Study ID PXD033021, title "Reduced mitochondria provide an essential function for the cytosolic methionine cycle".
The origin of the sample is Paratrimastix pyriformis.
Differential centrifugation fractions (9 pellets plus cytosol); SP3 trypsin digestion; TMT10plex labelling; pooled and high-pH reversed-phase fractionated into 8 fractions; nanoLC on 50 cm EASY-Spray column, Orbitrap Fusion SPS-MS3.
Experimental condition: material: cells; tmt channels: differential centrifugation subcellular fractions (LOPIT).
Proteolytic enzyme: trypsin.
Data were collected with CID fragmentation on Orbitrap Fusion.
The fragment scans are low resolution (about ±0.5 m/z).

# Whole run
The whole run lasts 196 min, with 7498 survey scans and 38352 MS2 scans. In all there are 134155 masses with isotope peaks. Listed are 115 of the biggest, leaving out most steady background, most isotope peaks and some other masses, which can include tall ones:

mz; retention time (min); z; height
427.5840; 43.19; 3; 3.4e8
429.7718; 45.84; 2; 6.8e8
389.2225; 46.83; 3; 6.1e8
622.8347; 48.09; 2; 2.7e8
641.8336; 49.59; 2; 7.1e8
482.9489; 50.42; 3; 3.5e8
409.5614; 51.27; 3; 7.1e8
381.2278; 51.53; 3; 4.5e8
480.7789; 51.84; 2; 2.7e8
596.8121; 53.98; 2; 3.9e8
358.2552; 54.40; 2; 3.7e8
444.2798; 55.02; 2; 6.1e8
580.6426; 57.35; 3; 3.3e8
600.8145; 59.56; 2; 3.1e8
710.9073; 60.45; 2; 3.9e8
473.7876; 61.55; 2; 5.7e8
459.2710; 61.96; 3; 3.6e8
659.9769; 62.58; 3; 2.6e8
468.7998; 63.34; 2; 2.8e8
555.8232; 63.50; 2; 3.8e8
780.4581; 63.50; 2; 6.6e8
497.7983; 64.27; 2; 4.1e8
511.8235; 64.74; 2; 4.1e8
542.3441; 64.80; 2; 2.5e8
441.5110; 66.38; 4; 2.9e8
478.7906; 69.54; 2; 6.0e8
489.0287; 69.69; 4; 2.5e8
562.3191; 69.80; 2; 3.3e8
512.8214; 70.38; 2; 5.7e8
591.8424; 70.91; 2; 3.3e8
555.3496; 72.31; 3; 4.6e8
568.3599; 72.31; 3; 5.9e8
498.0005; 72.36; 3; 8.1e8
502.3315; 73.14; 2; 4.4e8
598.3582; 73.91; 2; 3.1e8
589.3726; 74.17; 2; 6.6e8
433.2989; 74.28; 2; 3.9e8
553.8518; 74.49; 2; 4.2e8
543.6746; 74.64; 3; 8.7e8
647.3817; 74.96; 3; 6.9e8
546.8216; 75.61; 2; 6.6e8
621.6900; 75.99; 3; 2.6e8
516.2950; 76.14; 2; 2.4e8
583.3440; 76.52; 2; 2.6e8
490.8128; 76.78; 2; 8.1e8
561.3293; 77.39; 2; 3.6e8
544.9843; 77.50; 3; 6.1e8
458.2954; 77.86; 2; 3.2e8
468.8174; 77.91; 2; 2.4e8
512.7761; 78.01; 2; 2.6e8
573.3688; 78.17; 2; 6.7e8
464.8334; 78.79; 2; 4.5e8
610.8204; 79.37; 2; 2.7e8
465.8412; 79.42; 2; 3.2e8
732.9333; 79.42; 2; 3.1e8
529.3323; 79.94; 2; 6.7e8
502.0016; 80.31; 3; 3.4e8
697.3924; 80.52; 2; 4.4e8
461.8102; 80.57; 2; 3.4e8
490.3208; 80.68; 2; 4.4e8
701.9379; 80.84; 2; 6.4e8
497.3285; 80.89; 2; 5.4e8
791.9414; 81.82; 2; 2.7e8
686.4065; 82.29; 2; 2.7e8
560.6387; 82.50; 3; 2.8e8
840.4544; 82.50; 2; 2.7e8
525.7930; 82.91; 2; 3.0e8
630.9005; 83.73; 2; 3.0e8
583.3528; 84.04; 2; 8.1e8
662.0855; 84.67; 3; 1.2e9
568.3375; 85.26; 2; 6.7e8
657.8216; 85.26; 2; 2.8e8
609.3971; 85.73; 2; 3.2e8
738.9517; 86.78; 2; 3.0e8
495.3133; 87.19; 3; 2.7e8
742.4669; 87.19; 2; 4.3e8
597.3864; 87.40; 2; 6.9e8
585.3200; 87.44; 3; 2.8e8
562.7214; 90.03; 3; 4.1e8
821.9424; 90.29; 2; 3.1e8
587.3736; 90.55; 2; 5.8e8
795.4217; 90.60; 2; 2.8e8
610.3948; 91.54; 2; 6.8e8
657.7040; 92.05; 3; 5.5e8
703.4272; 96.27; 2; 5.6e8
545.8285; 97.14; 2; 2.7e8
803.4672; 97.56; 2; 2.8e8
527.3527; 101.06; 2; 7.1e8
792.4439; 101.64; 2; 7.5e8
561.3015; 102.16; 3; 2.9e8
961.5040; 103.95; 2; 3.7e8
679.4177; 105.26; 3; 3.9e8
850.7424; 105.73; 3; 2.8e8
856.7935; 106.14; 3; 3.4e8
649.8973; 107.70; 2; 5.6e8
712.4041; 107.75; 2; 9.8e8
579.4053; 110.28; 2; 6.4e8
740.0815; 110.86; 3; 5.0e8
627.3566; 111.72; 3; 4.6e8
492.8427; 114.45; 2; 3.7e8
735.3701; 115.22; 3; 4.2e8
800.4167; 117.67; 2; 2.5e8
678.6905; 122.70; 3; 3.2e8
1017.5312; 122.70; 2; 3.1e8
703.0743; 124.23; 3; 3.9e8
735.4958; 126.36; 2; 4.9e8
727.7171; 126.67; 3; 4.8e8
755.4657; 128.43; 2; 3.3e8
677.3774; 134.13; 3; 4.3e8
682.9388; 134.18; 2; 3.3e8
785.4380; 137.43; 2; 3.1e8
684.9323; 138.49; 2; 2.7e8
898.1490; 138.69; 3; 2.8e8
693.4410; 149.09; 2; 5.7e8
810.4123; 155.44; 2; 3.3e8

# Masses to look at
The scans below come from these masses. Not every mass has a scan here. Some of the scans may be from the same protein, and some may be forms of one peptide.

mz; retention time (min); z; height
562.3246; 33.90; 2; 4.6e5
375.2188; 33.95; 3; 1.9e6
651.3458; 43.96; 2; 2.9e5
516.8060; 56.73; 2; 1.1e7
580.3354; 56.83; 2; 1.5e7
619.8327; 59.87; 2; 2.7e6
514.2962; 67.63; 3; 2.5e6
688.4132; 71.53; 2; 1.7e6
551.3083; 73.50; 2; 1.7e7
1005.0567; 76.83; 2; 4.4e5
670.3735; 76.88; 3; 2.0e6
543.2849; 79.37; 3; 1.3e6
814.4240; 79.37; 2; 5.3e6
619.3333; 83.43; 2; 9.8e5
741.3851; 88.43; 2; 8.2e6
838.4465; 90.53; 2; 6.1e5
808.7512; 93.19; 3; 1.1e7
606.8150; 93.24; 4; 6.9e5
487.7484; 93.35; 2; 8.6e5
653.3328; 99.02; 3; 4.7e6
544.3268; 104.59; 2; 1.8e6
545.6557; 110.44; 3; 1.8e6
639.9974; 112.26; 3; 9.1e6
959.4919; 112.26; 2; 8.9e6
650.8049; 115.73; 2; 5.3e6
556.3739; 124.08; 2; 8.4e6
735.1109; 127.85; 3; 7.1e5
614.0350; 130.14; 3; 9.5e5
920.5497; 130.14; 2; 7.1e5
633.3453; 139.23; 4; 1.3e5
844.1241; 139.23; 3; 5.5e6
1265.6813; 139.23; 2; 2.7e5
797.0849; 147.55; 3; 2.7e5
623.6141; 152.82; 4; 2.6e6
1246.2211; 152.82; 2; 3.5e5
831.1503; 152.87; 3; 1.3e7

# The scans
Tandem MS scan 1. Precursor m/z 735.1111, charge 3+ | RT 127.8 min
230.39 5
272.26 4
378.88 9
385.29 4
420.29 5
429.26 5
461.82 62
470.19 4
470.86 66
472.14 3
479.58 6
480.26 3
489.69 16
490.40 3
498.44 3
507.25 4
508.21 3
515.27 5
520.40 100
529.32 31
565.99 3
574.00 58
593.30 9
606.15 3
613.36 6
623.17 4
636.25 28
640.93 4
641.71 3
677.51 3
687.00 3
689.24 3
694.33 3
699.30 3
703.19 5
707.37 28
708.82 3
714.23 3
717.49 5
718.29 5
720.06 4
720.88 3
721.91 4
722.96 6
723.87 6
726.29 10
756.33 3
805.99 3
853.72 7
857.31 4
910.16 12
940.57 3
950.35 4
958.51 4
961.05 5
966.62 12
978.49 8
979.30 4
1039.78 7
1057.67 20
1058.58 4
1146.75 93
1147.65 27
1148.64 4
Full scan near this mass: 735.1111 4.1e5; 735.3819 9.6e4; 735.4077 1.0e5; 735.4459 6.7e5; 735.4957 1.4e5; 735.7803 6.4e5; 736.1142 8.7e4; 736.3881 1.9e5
Matched peaks:
272.26  y2 +PR
385.29  y3 +L
498.44  y4 +L
978.49  y9
489.69  y9²⁺
1146.75  y11 +PA
574.00  y11²⁺
805.99  y15²⁺
593.30  b3 +[TMT6plex]-HIL
756.33  b4 +Y
378.88  b4²⁺
958.51  b6 +TT
1057.67  b7 +V
529.32  b7²⁺
613.36  b9²⁺ +PA
966.62  b16²⁺
940.57  b6-H2O
910.16  b15²⁺ or y17-H2O²⁺
979.30  y9 iso1
1058.58  b7 iso1
1147.65  y11 iso1
Likeliest peptide: [TMT6plex]-HILYTTVPAPLQAALLPR [99%]
Source protein: Aminoacyl tRNA synthase complex-interacting multifunctional protein 1 (PAPYR_3929, A0ABQ8UN33)

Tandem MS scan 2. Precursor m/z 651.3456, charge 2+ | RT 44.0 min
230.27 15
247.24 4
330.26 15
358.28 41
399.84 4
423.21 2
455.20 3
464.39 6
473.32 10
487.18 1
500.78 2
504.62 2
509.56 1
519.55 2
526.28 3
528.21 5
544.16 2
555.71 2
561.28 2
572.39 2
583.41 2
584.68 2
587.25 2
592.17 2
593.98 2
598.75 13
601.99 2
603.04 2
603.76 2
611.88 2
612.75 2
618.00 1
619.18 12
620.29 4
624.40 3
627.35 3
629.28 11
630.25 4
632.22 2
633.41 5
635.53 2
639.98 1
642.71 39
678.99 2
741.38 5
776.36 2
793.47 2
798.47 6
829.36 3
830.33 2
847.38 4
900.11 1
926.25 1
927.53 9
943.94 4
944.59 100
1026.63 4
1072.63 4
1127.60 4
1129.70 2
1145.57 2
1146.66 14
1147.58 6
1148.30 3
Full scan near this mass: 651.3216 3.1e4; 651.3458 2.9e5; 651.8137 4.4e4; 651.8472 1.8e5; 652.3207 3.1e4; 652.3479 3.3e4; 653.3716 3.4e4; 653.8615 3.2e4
Matched peaks:
561.28  y5
776.36  y7 +TN
847.38  y8 +A
944.59  y9 +P
358.28  b1 +[TMT6plex]-Q
455.20  b2 +P
526.28  b3 +A
627.35  b4 +T
741.38  b5 +N
798.47  b6 +G
1026.63  b8 +PM
1127.60  b9 +T
829.36  y8-H2O
927.53  y9-NH3
330.26  a1
642.71  parent-H2O²⁺
Likeliest peptide: [TMT6plex]-QPATNGPMTR [99%]
Source protein: Dead deah box helicase (PAPYR_3135, A0ABQ8UQE9)

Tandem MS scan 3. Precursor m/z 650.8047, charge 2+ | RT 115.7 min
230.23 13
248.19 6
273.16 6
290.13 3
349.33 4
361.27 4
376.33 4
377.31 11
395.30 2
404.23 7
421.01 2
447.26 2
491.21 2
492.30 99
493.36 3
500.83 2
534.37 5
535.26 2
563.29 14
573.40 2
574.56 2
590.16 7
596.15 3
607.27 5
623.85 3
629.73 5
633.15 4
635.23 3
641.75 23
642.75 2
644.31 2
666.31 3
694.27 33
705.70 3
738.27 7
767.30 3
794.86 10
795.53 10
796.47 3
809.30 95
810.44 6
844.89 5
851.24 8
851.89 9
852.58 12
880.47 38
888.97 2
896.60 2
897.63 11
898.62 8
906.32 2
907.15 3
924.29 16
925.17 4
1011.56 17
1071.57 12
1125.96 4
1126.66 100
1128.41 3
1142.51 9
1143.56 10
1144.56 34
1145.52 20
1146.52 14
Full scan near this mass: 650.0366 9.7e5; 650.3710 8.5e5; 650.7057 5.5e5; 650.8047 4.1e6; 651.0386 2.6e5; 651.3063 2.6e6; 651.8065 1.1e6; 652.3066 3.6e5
Matched peaks:
290.13  y2 +DR
421.01  y3 +M
607.27  y4 +W
738.27  y5 +M
809.30  y6 +A
924.29  y7 +D
377.31  b1 +[TMT6plex]-F
492.30  b2 +D
563.29  b3 +A
694.27  b4 +M
880.47  b5 +W
1011.56  b6 +M
1126.66  b7 +D
273.16  y2-NH3
404.23  y3-NH3
590.16  y4-NH3
906.32  y7-H2O
349.33  a1
666.31  a4
641.75  parent-H2O²⁺
493.36  b2 iso1
810.44  y6 iso1
925.17  y7 iso1
Likeliest peptide: [TMT6plex]-FDAMWMDR [99%]
Source protein: Phosphotransferase (A0SNW7)

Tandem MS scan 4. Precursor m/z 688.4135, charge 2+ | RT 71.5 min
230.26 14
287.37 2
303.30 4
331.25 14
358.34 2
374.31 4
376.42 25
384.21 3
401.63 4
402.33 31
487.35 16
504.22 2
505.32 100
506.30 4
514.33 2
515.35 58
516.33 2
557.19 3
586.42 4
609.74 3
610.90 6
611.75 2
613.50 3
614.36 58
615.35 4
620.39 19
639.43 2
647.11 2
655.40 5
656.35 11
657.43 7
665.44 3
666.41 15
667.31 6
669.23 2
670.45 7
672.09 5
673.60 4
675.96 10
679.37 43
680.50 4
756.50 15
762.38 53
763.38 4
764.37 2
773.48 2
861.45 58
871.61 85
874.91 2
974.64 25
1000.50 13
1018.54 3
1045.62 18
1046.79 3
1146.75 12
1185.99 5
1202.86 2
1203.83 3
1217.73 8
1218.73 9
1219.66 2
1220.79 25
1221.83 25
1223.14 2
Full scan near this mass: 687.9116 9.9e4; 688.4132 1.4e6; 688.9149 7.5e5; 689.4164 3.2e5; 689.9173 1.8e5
Matched peaks:
376.42  y1 +K[TMT6plex]
505.32  y2 +E
620.39  y3 +D
762.38  y5 +AA
861.45  y6 +V
974.64  y7 +I
1045.62  y8 +A
331.25  b1 +[TMT6plex]-T
402.33  b2 +A
515.35  b3 +I
614.36  b4 +V
756.50  b6 +AA
871.61  b7 +D
1000.50  b8 +E
358.34  y1-H2O
384.21  b2-H2O
303.30  a1
374.31  a2
586.42  a4
487.35  a3 or y2-H2O
679.37  parent-H2O²⁺
506.30  y2 iso1
516.33  b3 iso1
615.35  b4 iso1
763.38  y5 iso1
1046.79  y8 iso1
Likeliest peptide: [TMT6plex]-TAIVAADEK[TMT6plex] [99%]
Source protein: Aminoacyl tRNA synthase complex-interacting multifunctional protein 1 (PAPYR_3929, A0ABQ8UN33)

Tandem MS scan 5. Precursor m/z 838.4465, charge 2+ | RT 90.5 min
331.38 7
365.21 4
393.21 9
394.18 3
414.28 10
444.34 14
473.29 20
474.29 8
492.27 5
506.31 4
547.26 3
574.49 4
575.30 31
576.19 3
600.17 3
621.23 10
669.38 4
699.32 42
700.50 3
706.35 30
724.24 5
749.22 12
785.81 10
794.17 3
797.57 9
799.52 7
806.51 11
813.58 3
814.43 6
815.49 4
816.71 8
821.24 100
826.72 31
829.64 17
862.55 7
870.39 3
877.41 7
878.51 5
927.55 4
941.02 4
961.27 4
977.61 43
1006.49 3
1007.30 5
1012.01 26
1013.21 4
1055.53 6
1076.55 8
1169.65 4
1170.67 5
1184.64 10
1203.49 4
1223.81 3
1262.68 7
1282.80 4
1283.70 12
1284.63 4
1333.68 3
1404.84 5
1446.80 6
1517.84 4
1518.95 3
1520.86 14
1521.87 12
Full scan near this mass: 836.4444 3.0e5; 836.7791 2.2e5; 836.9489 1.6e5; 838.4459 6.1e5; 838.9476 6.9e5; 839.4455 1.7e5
Matched peaks:
414.28  y4
600.17  y6 +GE
699.32  y7 +V
814.43  y8 +D
927.55  y9 +I
1055.53  y10 +Q
1184.64  y11 +E
1283.70  y12 +V
393.21  b1 +[TMT6plex]-Y
492.27  b2 +V
621.23  b3 +E
749.22  b4 +Q
862.55  b5 +I
977.61  b6 +D
1076.55  b7 +V
1262.68  b9 +GE
1333.68  b10 +A
1404.84  b11 +A
365.21  a1
829.64  parent-H2O²⁺
394.18  b1 iso1
700.50  y7 iso1
815.49  y8 iso1
1284.63  y12 iso1
Likeliest peptide: [TMT6plex]-YVEQIDVGEAAPR [99%]
Source protein: Aminoacyl tRNA synthase complex-interacting multifunctional protein 1 (PAPYR_3929, A0ABQ8UN33)

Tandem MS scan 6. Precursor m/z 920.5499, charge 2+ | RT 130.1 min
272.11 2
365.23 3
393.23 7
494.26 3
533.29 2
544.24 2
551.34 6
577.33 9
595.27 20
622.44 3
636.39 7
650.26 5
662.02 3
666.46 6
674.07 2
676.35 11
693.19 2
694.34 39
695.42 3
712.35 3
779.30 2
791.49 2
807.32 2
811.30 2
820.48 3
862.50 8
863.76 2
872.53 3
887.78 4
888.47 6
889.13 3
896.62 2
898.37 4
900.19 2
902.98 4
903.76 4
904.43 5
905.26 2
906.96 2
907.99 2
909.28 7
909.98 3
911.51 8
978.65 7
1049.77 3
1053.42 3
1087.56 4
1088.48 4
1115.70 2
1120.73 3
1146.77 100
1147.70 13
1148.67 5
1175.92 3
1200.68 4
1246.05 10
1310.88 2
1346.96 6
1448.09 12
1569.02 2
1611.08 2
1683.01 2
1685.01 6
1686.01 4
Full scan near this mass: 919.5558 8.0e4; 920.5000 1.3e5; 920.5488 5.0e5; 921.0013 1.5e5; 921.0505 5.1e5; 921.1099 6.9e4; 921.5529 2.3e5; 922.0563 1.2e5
Relative to scan 1, this peptide measures about 363.23 Da lighter. Shared peaks include that scan's y2, y9 and y11. Moved by the same mass: scan 1's b4 to 393.23 (b1 here), b6 to 595.27 (b3 here), b7 to 694.34 (b4 here).
Matched peaks:
272.11  y2 +PR
978.65  y9
1049.77  y10 +A
1146.77  y11 +P
1246.05  y12 +V
1346.96  y13 +T
674.07  y13²⁺
1448.09  y14 +T
393.23  b1 +[TMT6plex]-Y
494.26  b2 +T
595.27  b3 +T
694.34  b4 +V
791.49  b5 +P
862.50  b6 +A
1200.68  b9 +PLQ
1569.02  b13
551.34  y5-H2O
622.44  y6-H2O
577.33  b3-H2O
676.35  b4-H2O
365.23  a1
666.46  a4
911.51  parent-H2O²⁺
695.42  b4 iso1
1147.70  y11 iso1
Likeliest peptide: [TMT6plex]-YTTVPAPLQAALLPR [98%]
Source protein: Aminoacyl tRNA synthase complex-interacting multifunctional protein 1 (PAPYR_3929, A0ABQ8UN33)

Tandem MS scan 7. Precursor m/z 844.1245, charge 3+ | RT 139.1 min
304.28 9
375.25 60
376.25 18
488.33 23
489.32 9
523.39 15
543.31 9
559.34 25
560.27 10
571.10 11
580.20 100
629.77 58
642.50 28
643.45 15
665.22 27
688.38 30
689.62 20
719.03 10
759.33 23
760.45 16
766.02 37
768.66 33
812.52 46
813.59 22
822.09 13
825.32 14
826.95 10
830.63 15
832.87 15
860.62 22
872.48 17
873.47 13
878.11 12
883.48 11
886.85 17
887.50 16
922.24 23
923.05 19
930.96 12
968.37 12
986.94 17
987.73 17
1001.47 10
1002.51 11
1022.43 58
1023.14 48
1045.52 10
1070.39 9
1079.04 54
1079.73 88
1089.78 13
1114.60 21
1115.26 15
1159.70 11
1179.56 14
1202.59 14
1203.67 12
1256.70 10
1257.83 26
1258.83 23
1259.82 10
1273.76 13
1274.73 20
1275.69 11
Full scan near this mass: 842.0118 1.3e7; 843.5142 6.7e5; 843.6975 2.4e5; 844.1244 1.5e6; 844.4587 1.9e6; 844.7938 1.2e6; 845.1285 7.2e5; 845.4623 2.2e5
Matched peaks:
304.28  y2 +ER
375.25  y3 +A
488.33  y4 +I
559.34  y5 +A
688.38  y6 +E
759.33  y7 +A
872.48  y8 +L
1001.47  y9 +E
1202.59  y11 +NS
1273.76  y12 +A
543.31  b3 +[TMT6plex]-TVL
642.50  b4 +V
1045.52  b8
1257.83  b10 +LV
665.22  b11²⁺ +A
886.85  b15²⁺
922.24  b16²⁺ +A
1022.43  b18²⁺ +EA
1079.04  b19²⁺ +I
1114.60  b20²⁺ +A
376.25  y3 iso1
489.32  y4 iso1
560.27  y5 iso1
643.45  b4 iso1
1203.67  y11 iso1
1258.83  b10 iso1
Likeliest peptide: [TMT6plex]-TVLVSSDNLVANSELAEAIAER [99%]
Source protein: AP-3 complex subunit beta (PAPYR_3863, A0ABQ8URH9)

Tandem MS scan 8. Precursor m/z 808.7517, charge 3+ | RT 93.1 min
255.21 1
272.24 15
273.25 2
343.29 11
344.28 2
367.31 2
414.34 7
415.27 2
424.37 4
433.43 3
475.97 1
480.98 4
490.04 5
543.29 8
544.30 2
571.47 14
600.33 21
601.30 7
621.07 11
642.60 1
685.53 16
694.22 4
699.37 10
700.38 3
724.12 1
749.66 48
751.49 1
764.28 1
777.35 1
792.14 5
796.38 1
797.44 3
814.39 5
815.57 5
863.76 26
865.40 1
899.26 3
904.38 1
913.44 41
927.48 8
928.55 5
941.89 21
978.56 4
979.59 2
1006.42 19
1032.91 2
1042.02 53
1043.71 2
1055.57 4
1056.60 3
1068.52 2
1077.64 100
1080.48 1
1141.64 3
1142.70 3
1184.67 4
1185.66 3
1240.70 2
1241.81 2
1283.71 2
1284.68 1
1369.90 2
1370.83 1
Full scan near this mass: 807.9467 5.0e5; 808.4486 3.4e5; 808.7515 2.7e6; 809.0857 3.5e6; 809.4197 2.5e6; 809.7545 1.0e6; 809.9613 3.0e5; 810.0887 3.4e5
Compared with scan 5, this peptide measures about 748.35 Da heavier. Recurring here: that scan's y4, y6, y7, y8, y9, y10, y11 and y12. Moved by the same mass: scan 5's b1 to 1141.64 (b8 here), b2 to 1240.70 (b9 here).
Matched peaks:
272.24  y2 +PR
343.29  y3 +A
414.34  y4 +A
543.29  y5 +E
600.33  y6 +G
699.37  y7 +V
814.39  y8 +D
927.48  y9 +I
1055.57  y10 +Q
1184.67  y11 +E
1283.71  y12 +V
367.31  b1 +[TMT6plex]-H
865.40  b6
433.43  b6²⁺
978.56  b7 +L
1141.64  b8 +Y
571.47  b8²⁺
1240.70  b9 +V
621.07  b9²⁺
685.53  b10²⁺ +E
749.66  b11²⁺ +Q
863.76  b13²⁺ +ID
913.44  b14²⁺ +V
941.89  b15²⁺ +G
1006.42  b16²⁺ +E
1042.02  b17²⁺ +A
415.27  y4 iso1
544.30  y5 iso1
601.30  y6 iso1
700.38  y7 iso1
928.55  y9 iso1
979.59  b7 iso1
1056.60  y10 iso1
1142.70  b8 iso1
1185.66  y11 iso1
1241.81  b9 iso1
1284.68  y12 iso1
Likeliest peptide: [TMT6plex]-HPNADTLYVEQIDVGEAAPR [99%]
Source protein: Aminoacyl tRNA synthase complex-interacting multifunctional protein 1 (PAPYR_3929, A0ABQ8UN33)

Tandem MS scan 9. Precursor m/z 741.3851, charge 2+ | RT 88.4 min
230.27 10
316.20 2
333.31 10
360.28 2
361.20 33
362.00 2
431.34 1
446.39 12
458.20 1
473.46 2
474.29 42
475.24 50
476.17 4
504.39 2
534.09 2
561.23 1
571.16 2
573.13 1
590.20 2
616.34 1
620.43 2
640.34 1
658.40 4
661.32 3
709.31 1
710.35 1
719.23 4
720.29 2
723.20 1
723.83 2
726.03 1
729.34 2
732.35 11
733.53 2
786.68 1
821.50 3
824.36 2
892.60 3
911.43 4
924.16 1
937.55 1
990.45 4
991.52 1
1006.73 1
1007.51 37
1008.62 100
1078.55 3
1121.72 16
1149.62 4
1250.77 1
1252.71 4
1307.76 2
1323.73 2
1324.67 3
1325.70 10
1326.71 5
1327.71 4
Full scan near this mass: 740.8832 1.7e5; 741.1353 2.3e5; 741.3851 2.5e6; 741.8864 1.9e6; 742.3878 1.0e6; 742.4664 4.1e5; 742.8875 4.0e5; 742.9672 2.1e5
Matched peaks:
475.24  y5
661.32  y7 +AD
911.43  y9 +SY
1008.62  y10 +P
1121.72  y11 +I
361.20  b1 +[TMT6plex]-M
474.29  b2 +I
658.40  b4 +PS
821.50  b5 +Y
892.60  b6 +A
1007.51  b7 +D
1078.55  b8 +A
1149.62  b9 +A
1307.76  b11 +TG
990.45  y10-H2O
446.39  a2
333.31  a1 or y3
732.35  parent-H2O²⁺
476.17  y5 iso1
Likeliest peptide: [TMT6plex]-MIPSYADAATGR [99%]
Source protein: Phosphotransferase (A0SNW7)

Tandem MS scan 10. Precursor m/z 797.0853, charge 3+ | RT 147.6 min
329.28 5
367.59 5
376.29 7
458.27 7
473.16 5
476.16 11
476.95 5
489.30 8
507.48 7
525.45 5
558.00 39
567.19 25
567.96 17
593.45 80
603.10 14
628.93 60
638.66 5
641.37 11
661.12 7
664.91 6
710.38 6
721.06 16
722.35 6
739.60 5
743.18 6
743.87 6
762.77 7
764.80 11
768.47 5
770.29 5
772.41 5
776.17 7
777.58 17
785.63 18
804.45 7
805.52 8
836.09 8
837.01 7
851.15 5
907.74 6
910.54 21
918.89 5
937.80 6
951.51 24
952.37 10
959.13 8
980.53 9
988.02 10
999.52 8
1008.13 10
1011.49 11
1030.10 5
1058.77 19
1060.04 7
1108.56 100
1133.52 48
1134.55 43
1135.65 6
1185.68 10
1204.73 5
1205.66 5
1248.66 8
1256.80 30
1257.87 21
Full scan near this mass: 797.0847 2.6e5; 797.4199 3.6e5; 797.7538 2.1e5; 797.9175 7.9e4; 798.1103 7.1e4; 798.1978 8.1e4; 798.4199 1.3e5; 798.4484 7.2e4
Matched peaks:
473.16  y4
1133.52  y10
567.19  y10²⁺
603.10  y11²⁺ +A
641.37  b5
804.45  b6 +Y
951.51  b7 +F
558.00  b8²⁺ +Y
1185.68  b9 +A
593.45  b9²⁺
1256.80  b10 +A
628.93  b10²⁺
777.58  b13²⁺ +PEA
959.13  b16²⁺ +DFT
1058.77  b18²⁺ +QA
1108.56  b19²⁺ +V
768.47  b13-H2O²⁺
952.37  b7 iso1
1134.55  y10 iso1
1257.87  b10 iso1
Likeliest peptide: [TMT6plex]-GVAALYFYAAPEADFTQAVR [99%]
Source protein: AP-3 complex subunit beta (PAPYR_3863, A0ABQ8URH9)

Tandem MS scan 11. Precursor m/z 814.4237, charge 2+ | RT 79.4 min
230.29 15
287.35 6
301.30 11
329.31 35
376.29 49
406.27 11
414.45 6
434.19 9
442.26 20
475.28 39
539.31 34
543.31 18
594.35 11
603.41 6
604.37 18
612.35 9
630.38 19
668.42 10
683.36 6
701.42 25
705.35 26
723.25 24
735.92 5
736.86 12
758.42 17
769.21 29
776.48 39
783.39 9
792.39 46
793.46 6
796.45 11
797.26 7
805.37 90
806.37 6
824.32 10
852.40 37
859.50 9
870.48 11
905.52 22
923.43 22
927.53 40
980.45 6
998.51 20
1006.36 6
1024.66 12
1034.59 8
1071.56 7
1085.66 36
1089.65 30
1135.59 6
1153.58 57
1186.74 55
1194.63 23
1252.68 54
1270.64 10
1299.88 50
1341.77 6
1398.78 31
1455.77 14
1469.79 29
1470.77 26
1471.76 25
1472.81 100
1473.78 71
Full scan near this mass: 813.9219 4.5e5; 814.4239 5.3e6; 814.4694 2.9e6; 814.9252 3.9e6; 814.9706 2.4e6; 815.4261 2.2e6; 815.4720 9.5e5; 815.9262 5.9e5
Matched peaks:
376.29  y1 +K[TMT6plex]
475.28  y2 +V
604.37  y3 +E
776.48  y5 +AT
905.52  y6 +E
1034.59  y7 +E
1194.63  y8 +C[Carbamidomethyl]
1341.77  y9 +F
287.35  b1 +[TMT6plex]-G
434.19  b2 +F
594.35  b3 +C[Carbamidomethyl]
723.25  b4 +E
852.40  b5 +E
923.43  b6 +A
1024.66  b7 +T
1153.58  b8 +E
1252.68  b9 +V
758.42  y5-H2O
1006.36  b7-H2O
1135.59  b8-H2O
406.27  a2
705.35  y4 or b4-H2O
805.37  parent-H2O²⁺
Likeliest peptide: [TMT6plex]-GFC[Carbamidomethyl]EEATEVK[TMT6plex] [99%]
Source protein: AP-3 complex subunit beta (PAPYR_3863, A0ABQ8URH9)

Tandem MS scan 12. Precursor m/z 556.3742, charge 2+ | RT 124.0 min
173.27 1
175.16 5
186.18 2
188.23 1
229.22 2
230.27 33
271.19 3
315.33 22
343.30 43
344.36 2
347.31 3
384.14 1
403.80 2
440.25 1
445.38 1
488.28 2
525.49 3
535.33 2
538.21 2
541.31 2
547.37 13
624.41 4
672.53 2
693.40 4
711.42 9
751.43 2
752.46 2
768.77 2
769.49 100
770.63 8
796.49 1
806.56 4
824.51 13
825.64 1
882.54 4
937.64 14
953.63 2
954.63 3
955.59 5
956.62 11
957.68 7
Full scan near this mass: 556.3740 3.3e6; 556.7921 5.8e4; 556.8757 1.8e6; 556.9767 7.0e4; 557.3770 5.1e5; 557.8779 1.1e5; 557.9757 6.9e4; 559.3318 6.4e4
Matched peaks:
175.16  y1 +R
769.49  y7
343.30  b1 +[TMT6plex]-L
624.41  b4 +PLA
711.42  b5 +S
824.51  b6 +I
937.64  b7 +L
541.31  y5-H2O
693.40  b5-H2O
806.56  b6-H2O
315.33  a1
525.49  a3
547.37  parent-H2O²⁺
770.63  y7 iso1
825.64  b6 iso1
Likeliest peptide: [TMT6plex]-LPLASILR [95%]
Source protein: Aminoacyl tRNA synthase complex-interacting multifunctional protein 1 (PAPYR_3929, A0ABQ8UN33)

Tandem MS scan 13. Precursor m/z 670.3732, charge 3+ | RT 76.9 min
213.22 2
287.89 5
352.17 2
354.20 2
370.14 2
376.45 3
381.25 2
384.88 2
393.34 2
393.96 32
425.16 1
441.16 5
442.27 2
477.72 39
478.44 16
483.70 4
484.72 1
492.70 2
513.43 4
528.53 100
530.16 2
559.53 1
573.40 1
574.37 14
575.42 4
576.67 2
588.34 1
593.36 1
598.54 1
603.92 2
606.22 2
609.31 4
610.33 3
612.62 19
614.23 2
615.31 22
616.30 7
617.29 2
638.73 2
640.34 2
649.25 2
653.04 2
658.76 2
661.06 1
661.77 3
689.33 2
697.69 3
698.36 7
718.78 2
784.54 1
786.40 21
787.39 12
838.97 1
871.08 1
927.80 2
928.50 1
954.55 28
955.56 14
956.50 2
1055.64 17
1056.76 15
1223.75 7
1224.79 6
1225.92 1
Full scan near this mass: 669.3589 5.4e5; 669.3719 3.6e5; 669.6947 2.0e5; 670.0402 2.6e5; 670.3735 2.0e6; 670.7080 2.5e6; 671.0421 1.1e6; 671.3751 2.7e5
Matched peaks:
376.45  y1 +K[TMT6plex]
574.37  y3 +PT
287.89  y3²⁺
786.40  y5 +PD
393.96  y5²⁺
954.55  y7 +PA
513.43  y8²⁺ +A
649.25  y11²⁺ +ASN
615.31  b4
1055.64  b9
528.53  b9²⁺
1223.75  b11 +PA
612.62  b11²⁺
477.72  y7²⁺ or y2
575.42  y3 iso1
616.30  b4 iso1
787.39  y5 iso1
955.56  y7 iso1
1224.79  b11 iso1
Likeliest peptide: [TMT6plex]-NSAIPASNAPAPDPTK[TMT6plex] [99%]
Source protein: AP-3 complex subunit beta (PAPYR_3863, A0ABQ8URH9)

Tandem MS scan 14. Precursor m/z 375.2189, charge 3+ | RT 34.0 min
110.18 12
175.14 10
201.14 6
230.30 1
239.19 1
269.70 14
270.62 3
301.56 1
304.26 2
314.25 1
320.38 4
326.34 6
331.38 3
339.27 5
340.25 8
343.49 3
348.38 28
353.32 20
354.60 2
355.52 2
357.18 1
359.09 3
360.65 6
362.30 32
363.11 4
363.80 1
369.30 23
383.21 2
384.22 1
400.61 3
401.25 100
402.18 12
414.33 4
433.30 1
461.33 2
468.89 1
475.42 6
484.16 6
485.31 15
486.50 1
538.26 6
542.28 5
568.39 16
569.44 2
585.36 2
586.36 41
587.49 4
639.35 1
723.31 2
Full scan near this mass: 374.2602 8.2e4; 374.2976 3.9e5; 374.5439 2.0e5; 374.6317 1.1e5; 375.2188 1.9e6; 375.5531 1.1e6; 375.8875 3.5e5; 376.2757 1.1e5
Matched peaks:
175.14  y1 +R
304.26  y2 +E
401.25  y3 +P
201.14  y3²⁺
538.26  y4 +H
269.70  y4²⁺
639.35  y5 +T
320.38  y5²⁺
414.33  b2 +[TMT6plex]-AL
485.31  b3 +A
586.36  b4 +T
723.31  b5 +H
362.30  b5²⁺
475.42  b7²⁺ +PE
383.21  y3-H2O
568.39  b4-H2O
353.32  b5-H2O²⁺
369.30  parent-H2O³⁺
110.18  imm(H)
402.18  y3 iso1
486.50  b3 iso1
569.44  b4-H2O iso1
587.49  b4 iso1
Likeliest peptide: [TMT6plex]-ALATHPER [99%]
Source protein: Dead deah box helicase (PAPYR_3135, A0ABQ8UQE9)

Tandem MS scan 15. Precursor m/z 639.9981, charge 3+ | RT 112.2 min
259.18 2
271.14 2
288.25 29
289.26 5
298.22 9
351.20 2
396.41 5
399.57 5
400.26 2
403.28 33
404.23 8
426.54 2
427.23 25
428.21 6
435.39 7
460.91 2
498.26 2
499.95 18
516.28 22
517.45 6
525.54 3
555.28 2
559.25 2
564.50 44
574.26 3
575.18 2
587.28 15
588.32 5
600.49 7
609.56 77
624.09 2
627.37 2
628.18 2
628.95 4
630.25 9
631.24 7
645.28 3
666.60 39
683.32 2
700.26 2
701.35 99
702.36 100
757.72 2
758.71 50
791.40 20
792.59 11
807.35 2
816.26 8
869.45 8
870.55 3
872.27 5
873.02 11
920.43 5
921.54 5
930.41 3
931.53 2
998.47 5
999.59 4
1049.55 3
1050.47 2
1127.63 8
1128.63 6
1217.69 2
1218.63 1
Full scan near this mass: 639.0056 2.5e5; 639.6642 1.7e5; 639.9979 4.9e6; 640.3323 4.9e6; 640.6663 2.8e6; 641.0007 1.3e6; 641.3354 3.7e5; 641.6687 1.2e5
Matched peaks:
288.25  y2 +IR
403.28  y3 +D
516.28  y4 +L
587.28  y5 +A
791.40  y7 +FG
396.41  y7²⁺
920.43  y8 +E
1049.55  y9 +E
525.54  y9²⁺
1217.69  y11 +PA
609.56  y11²⁺
559.25  b3 +[TMT6plex]-AEE
630.25  b4 +A
701.35  b5 +A
869.45  b7 +PA
998.47  b8 +E
499.95  b8²⁺
1127.63  b9 +E
564.50  b9²⁺
666.60  b11²⁺ +FG
758.71  b13²⁺ +AL
816.26  b14²⁺ +D
627.37  y6-NH3
628.95  b10-H2O²⁺
404.23  y3 iso1
517.45  y4 iso1
588.32  y5 iso1
792.59  y7 iso1
870.55  b7 iso1
999.59  b8 iso1
1050.47  y9 iso1
1128.63  b9 iso1
1218.63  y11 iso1
Likeliest peptide: [TMT6plex]-AEEAAPAEEFGALDIR [99%]
Source protein: Aminoacyl tRNA synthase complex-interacting multifunctional protein 1 (PAPYR_3929, A0ABQ8UN33)

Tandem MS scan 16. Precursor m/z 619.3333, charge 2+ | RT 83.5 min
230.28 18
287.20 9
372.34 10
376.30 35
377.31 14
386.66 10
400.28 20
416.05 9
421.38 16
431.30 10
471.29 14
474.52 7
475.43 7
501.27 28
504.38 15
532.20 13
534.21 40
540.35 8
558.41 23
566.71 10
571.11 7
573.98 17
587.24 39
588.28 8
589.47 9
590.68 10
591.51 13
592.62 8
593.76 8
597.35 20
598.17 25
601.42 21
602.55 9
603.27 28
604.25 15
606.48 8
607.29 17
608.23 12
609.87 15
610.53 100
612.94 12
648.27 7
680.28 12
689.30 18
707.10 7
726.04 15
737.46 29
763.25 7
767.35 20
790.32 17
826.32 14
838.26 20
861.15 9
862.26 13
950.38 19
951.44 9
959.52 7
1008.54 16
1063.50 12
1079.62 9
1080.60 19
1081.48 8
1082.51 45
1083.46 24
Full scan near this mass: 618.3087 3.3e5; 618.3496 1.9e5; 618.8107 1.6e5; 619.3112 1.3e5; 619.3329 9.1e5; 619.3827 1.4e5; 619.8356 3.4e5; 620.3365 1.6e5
Matched peaks:
680.28  y5
767.35  y6 +S
838.26  y7 +A
287.20  b1 +[TMT6plex]-G
400.28  b2 +L
471.29  b3 +A
558.41  b4 +S
689.30  b5 +M
790.32  b6 +T
950.38  b7 +C[Carbamidomethyl]
1063.50  b8 +L
532.20  y4-NH3
540.35  b4-H2O
372.34  a2
610.53  parent-H2O²⁺
Likeliest peptide: [TMT6plex]-GLASMTC[Carbamidomethyl]LR [99%]
Source protein: Dead deah box helicase (PAPYR_3135, A0ABQ8UQE9)

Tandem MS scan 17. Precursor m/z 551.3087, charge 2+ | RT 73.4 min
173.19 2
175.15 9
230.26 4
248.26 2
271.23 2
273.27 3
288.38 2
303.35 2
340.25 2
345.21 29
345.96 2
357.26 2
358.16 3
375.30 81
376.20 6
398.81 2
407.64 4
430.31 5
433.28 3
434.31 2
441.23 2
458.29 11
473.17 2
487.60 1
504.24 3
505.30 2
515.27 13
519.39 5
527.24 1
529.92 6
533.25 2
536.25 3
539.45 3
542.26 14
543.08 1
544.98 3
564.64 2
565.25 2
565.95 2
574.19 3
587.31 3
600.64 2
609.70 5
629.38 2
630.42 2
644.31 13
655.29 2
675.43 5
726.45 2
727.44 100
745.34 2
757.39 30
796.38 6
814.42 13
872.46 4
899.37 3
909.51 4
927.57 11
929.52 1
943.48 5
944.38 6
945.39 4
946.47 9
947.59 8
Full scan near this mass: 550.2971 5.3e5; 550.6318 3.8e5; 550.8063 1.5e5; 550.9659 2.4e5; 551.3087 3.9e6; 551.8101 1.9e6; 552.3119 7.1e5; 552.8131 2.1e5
Matched peaks:
175.15  y1 +R
375.30  y3 +SL
587.31  y5 +PD
644.31  y6 +G
757.39  y7 +I
345.21  b1 +[TMT6plex]-D
458.29  b2 +I
515.27  b3 +G
727.44  b5 +PD
814.42  b6 +S
927.57  b7 +L
358.16  y3-NH3
473.17  y4-NH3
796.38  b6-H2O
909.51  b7-H2O
430.31  a2
542.26  parent-H2O²⁺
376.20  y3 iso1
Likeliest peptide: [TMT6plex]-DIGPDSLR [99%]
Source protein: AP-3 complex subunit beta (PAPYR_3863, A0ABQ8URH9)

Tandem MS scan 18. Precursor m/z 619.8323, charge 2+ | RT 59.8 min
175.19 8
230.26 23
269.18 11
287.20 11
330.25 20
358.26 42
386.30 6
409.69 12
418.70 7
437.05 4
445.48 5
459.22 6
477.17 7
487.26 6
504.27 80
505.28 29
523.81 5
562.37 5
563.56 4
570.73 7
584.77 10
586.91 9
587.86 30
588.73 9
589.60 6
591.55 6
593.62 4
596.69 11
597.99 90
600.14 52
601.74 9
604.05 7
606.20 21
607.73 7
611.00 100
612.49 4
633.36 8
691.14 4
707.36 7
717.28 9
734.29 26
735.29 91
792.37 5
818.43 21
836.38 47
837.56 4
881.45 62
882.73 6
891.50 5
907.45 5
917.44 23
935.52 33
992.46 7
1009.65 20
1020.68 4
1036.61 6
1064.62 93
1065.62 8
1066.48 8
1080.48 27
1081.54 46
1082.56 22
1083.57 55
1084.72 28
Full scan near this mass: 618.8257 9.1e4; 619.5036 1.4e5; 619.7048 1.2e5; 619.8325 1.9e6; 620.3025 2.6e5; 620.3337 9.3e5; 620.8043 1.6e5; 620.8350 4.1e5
Matched peaks:
175.19  y1 +R
504.27  y4 +TVE
633.36  y5 +E
734.29  y6 +T
881.45  y7 +F
358.26  b1 +[TMT6plex]-Q
505.28  b2 +F
606.20  b3 +T
735.29  b4 +E
836.38  b5 +T
935.52  b6 +V
1064.62  b7 +E
287.20  y2-NH3
818.43  b5-H2O
917.44  b6-H2O
330.25  a1
707.36  a4
907.45  a6
1036.61  a7
717.28  y6-NH3 or b4-H2O
611.00  parent-H2O²⁺
837.56  b5 iso1
1065.62  b7 iso1
Likeliest peptide: [TMT6plex]-QFTETVER [99%]
Source protein: Dynein intermediate chain 2 (PAPYR_2224, A0ABQ8UPV8)

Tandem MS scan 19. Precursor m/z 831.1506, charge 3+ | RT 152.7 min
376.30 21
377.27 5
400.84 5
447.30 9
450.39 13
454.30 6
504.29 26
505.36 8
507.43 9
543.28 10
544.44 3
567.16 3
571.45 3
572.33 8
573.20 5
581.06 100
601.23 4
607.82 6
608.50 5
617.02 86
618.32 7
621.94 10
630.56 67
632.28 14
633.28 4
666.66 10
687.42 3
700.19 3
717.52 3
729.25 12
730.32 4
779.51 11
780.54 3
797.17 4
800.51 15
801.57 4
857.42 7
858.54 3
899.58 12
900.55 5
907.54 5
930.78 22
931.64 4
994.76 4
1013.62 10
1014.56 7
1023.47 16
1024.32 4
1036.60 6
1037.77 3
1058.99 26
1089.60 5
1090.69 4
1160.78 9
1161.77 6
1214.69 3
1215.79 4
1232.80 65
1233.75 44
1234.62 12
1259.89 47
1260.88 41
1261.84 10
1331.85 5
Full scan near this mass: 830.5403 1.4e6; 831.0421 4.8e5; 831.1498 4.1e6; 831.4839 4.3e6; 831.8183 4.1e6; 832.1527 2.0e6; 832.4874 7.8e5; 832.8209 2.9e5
Matched peaks:
376.30  y1 +K[TMT6plex]
447.30  y2 +A
504.29  y3 +G
632.28  y4 +Q
779.51  y5 +F
907.54  y6 +Q
454.30  y6²⁺
1036.60  y7 +E
1232.80  y9 +PV
617.02  y9²⁺
1331.85  y10 +V
666.66  y10²⁺
797.17  y12²⁺ +NF
543.28  b3 +[TMT6plex]-TIV
687.42  b5 +SG
800.51  b6 +L
899.58  b7 +V
450.39  b7²⁺
1013.62  b8 +N
507.43  b8²⁺
1160.78  b9 +F
581.06  b9²⁺
1259.89  b10 +V
930.78  b15²⁺
994.76  b16²⁺ +Q
1023.47  b17²⁺ +G
1058.99  b18²⁺ +A
1214.69  y9-H2O
630.56  b10²⁺ or b4
377.27  y1 iso1
505.36  y3 iso1
544.44  b3 iso1
633.28  y4 iso1
780.54  y5 iso1
801.57  b6 iso1
900.55  b7 iso1
1014.56  b8 iso1
1037.77  y7 iso1
1161.77  b9 iso1
1233.75  y9 iso1
1260.88  b10 iso1
Likeliest peptide: [TMT6plex]-TIVSGLVNFVPVEQFQGAK[TMT6plex] [99%]
Source protein: Aminoacyl tRNA synthase complex-interacting multifunctional protein 1 (PAPYR_3929, A0ABQ8UN33)

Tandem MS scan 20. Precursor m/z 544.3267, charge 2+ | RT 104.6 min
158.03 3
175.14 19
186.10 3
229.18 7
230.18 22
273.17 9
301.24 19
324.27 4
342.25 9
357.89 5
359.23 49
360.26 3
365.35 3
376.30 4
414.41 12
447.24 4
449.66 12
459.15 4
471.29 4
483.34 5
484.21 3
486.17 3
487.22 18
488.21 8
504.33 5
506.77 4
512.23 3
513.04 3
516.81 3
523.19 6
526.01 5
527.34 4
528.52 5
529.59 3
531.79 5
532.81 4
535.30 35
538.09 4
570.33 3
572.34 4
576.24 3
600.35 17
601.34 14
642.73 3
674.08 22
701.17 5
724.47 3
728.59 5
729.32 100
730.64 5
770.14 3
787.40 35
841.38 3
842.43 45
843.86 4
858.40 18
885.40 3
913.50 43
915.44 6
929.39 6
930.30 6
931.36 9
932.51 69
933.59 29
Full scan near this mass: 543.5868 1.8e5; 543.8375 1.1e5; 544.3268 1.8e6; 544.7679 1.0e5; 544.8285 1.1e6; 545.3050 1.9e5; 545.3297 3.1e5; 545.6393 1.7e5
Matched peaks:
175.14  y1 +R
359.23  y3 +LA
601.34  y5 +LE
787.40  y6 +W
301.24  b1 +[TMT6plex]-A
487.22  b2 +W
600.35  b3 +L
729.32  b4 +E
842.43  b5 +L
913.50  b6 +A
158.03  y1-NH3
229.18  y2-NH3
342.25  y3-NH3
471.29  y4-NH3
273.17  a1
572.34  a3
535.30  parent-H2O²⁺
360.26  y3 iso1
Likeliest peptide: [TMT6plex]-AWLELAR [99%]
Source protein: Dead deah box helicase (PAPYR_3135, A0ABQ8UQE9)

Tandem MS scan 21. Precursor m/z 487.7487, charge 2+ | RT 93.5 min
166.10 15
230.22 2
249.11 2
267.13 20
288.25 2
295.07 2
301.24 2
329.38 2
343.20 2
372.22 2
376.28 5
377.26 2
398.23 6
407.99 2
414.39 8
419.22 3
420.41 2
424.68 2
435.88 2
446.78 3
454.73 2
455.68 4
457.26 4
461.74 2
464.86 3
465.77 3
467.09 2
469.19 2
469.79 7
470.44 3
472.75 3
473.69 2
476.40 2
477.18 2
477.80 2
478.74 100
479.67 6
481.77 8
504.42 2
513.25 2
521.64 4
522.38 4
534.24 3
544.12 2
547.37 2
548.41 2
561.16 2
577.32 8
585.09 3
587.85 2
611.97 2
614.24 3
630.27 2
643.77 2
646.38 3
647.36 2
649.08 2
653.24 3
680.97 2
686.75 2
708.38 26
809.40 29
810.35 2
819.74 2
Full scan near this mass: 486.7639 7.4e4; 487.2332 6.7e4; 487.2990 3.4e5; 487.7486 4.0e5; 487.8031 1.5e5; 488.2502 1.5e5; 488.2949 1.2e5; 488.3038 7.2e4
Matched peaks: nothing assigned
Likeliest peptide: unidentified

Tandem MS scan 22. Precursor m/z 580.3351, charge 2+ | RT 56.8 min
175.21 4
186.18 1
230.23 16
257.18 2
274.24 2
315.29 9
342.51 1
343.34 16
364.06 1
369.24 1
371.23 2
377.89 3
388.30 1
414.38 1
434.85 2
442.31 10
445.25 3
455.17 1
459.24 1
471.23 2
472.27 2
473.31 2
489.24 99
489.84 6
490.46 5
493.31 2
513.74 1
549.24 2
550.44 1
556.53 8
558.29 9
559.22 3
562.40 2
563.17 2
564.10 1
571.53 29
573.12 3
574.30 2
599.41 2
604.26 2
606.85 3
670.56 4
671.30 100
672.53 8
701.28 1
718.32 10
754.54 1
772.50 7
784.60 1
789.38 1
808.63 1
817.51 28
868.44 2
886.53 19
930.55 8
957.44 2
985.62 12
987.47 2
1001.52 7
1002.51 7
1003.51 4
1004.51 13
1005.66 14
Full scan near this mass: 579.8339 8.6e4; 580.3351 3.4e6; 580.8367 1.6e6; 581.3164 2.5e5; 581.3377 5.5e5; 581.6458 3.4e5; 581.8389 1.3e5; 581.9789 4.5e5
Matched peaks:
175.21  y1 +R
274.24  y2 +V
388.30  y3 +N
489.24  y4 +T
604.26  y5 +D
718.32  y6 +N
817.51  y7 +V
343.34  b1 +[TMT6plex]-I
442.31  b2 +V
556.53  b3 +N
671.30  b4 +D
772.50  b5 +T
886.53  b6 +N
985.62  b7 +V
472.27  y4-NH3
315.29  a1
571.53  parent-H2O²⁺
Likeliest peptide: [TMT6plex]-IVNDTNVR [99%]
Source protein: AP-3 complex subunit beta (PAPYR_3863, A0ABQ8URH9)

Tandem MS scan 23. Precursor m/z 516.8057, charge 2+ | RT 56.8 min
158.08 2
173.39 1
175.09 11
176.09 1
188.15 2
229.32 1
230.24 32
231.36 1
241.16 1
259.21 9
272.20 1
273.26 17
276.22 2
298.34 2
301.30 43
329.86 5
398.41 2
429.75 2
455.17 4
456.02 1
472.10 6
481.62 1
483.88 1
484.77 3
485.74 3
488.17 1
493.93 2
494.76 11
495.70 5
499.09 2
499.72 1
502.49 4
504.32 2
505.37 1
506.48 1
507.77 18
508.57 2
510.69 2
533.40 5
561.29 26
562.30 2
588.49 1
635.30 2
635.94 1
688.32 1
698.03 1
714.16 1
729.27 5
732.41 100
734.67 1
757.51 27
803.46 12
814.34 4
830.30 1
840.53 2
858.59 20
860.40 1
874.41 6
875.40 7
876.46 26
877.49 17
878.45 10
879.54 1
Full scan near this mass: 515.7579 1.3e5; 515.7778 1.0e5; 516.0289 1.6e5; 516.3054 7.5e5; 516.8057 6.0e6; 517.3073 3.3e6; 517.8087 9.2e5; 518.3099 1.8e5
Matched peaks:
175.09  y1 +R
472.10  y4 +PVT
635.30  y5 +Y
732.41  y6 +P
301.30  b1 +[TMT6plex]-A
398.41  b2 +P
561.29  b3 +Y
757.51  b5 +PV
858.59  b6 +T
158.08  y1-NH3
259.21  y2-NH3
455.17  y4-NH3
273.26  a1
533.40  a3
507.77  parent-H2O²⁺
456.02  y4-NH3 iso1
562.30  b3 iso1
Likeliest peptide: [TMT6plex]-APYPVTR [75%]; else other [25%]
Source protein: Phosphotransferase (A0SNW7), if the peptide is right

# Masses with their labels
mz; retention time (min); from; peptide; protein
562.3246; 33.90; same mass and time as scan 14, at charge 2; [TMT6plex]-ALATHPER; Dead deah box helicase (A0ABQ8UQE9)
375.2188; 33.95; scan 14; [TMT6plex]-ALATHPER; Dead deah box helicase (A0ABQ8UQE9)
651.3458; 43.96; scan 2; [TMT6plex]-QPATNGPMTR; Dead deah box helicase (A0ABQ8UQE9)
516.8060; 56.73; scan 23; [TMT6plex]-APYPVTR (uncertain); Phosphotransferase (A0SNW7), if the peptide is right
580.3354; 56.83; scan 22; [TMT6plex]-IVNDTNVR; AP-3 complex subunit beta (A0ABQ8URH9)
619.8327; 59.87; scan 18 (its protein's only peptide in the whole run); [TMT6plex]-QFTETVER; Dynein intermediate chain 2 (A0ABQ8UPV8) (rests on one peptide)
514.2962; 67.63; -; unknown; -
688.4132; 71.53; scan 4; [TMT6plex]-TAIVAADEK[TMT6plex]; Aminoacyl tRNA synthase complex-interacting multifunctional protein 1 (A0ABQ8UN33)
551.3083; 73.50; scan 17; [TMT6plex]-DIGPDSLR; AP-3 complex subunit beta (A0ABQ8URH9)
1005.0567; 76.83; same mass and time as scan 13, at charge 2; [TMT6plex]-NSAIPASNAPAPDPTK[TMT6plex]; AP-3 complex subunit beta (A0ABQ8URH9)
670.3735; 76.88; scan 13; [TMT6plex]-NSAIPASNAPAPDPTK[TMT6plex]; AP-3 complex subunit beta (A0ABQ8URH9)
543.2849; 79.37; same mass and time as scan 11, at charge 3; [TMT6plex]-GFC[Carbamidomethyl]EEATEVK[TMT6plex]; AP-3 complex subunit beta (A0ABQ8URH9)
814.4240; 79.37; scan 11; [TMT6plex]-GFC[Carbamidomethyl]EEATEVK[TMT6plex]; AP-3 complex subunit beta (A0ABQ8URH9)
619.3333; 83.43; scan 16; [TMT6plex]-GLASMTC[Carbamidomethyl]LR; Dead deah box helicase (A0ABQ8UQE9)
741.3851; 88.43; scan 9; [TMT6plex]-MIPSYADAATGR; Phosphotransferase (A0SNW7)
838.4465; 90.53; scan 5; [TMT6plex]-YVEQIDVGEAAPR; Aminoacyl tRNA synthase complex-interacting multifunctional protein 1 (A0ABQ8UN33)
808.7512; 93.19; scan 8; [TMT6plex]-HPNADTLYVEQIDVGEAAPR; Aminoacyl tRNA synthase complex-interacting multifunctional protein 1 (A0ABQ8UN33)
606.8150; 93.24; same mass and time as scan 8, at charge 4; [TMT6plex]-HPNADTLYVEQIDVGEAAPR; Aminoacyl tRNA synthase complex-interacting multifunctional protein 1 (A0ABQ8UN33)
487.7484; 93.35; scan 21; unknown; -
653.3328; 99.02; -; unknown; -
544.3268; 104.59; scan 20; [TMT6plex]-AWLELAR; Dead deah box helicase (A0ABQ8UQE9)
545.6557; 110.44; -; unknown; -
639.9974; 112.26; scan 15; [TMT6plex]-AEEAAPAEEFGALDIR; Aminoacyl tRNA synthase complex-interacting multifunctional protein 1 (A0ABQ8UN33)
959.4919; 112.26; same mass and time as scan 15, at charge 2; [TMT6plex]-AEEAAPAEEFGALDIR; Aminoacyl tRNA synthase complex-interacting multifunctional protein 1 (A0ABQ8UN33)
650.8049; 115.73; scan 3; [TMT6plex]-FDAMWMDR; Phosphotransferase (A0SNW7)
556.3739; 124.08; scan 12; [TMT6plex]-LPLASILR; Aminoacyl tRNA synthase complex-interacting multifunctional protein 1 (A0ABQ8UN33)
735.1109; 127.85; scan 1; [TMT6plex]-HILYTTVPAPLQAALLPR; Aminoacyl tRNA synthase complex-interacting multifunctional protein 1 (A0ABQ8UN33)
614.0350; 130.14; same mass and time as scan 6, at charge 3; [TMT6plex]-YTTVPAPLQAALLPR; Aminoacyl tRNA synthase complex-interacting multifunctional protein 1 (A0ABQ8UN33)
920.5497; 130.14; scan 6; [TMT6plex]-YTTVPAPLQAALLPR; Aminoacyl tRNA synthase complex-interacting multifunctional protein 1 (A0ABQ8UN33)
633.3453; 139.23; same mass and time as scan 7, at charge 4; [TMT6plex]-TVLVSSDNLVANSELAEAIAER; AP-3 complex subunit beta (A0ABQ8URH9)
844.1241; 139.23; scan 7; [TMT6plex]-TVLVSSDNLVANSELAEAIAER; AP-3 complex subunit beta (A0ABQ8URH9)
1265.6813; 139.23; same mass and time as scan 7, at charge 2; [TMT6plex]-TVLVSSDNLVANSELAEAIAER; AP-3 complex subunit beta (A0ABQ8URH9)
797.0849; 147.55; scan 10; [TMT6plex]-GVAALYFYAAPEADFTQAVR; AP-3 complex subunit beta (A0ABQ8URH9)
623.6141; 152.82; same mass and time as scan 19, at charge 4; [TMT6plex]-TIVSGLVNFVPVEQFQGAK[TMT6plex]; Aminoacyl tRNA synthase complex-interacting multifunctional protein 1 (A0ABQ8UN33)
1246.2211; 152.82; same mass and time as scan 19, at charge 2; [TMT6plex]-TIVSGLVNFVPVEQFQGAK[TMT6plex]; Aminoacyl tRNA synthase complex-interacting multifunctional protein 1 (A0ABQ8UN33)
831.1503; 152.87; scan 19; [TMT6plex]-TIVSGLVNFVPVEQFQGAK[TMT6plex]; Aminoacyl tRNA synthase complex-interacting multifunctional protein 1 (A0ABQ8UN33)

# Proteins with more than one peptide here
- Scans 1, 4, 5, 6, 8, 12, 15 and 19: 8 peptides of Aminoacyl tRNA synthase complex-interacting multifunctional protein 1 (PAPYR_3929, A0ABQ8UN33). These scans cover residues 19-27, 160-167, 174-191, 296-311 and 321-359 of its 1817 residues.
- Scans 2, 14, 16 and 20: 4 peptides of Dead deah box helicase (PAPYR_3135, A0ABQ8UQE9). These scans cover residues 2291-2297, 2520-2529, 2609-2616 and 2766-2774 of its 3163 residues.
- Scans 3 and 9: 2 peptides of Phosphotransferase (A0SNW7). These scans cover residues 41-52 and 314-321 of its 456 residues. Scan 23 may belong here too.
- Scans 7, 10, 11, 13, 17 and 22: 6 peptides of AP-3 complex subunit beta (PAPYR_3863, A0ABQ8URH9). These scans cover residues 341-360, 419-426, 557-564, 569-578, 712-727 and 1039-1060 of its 1070 residues.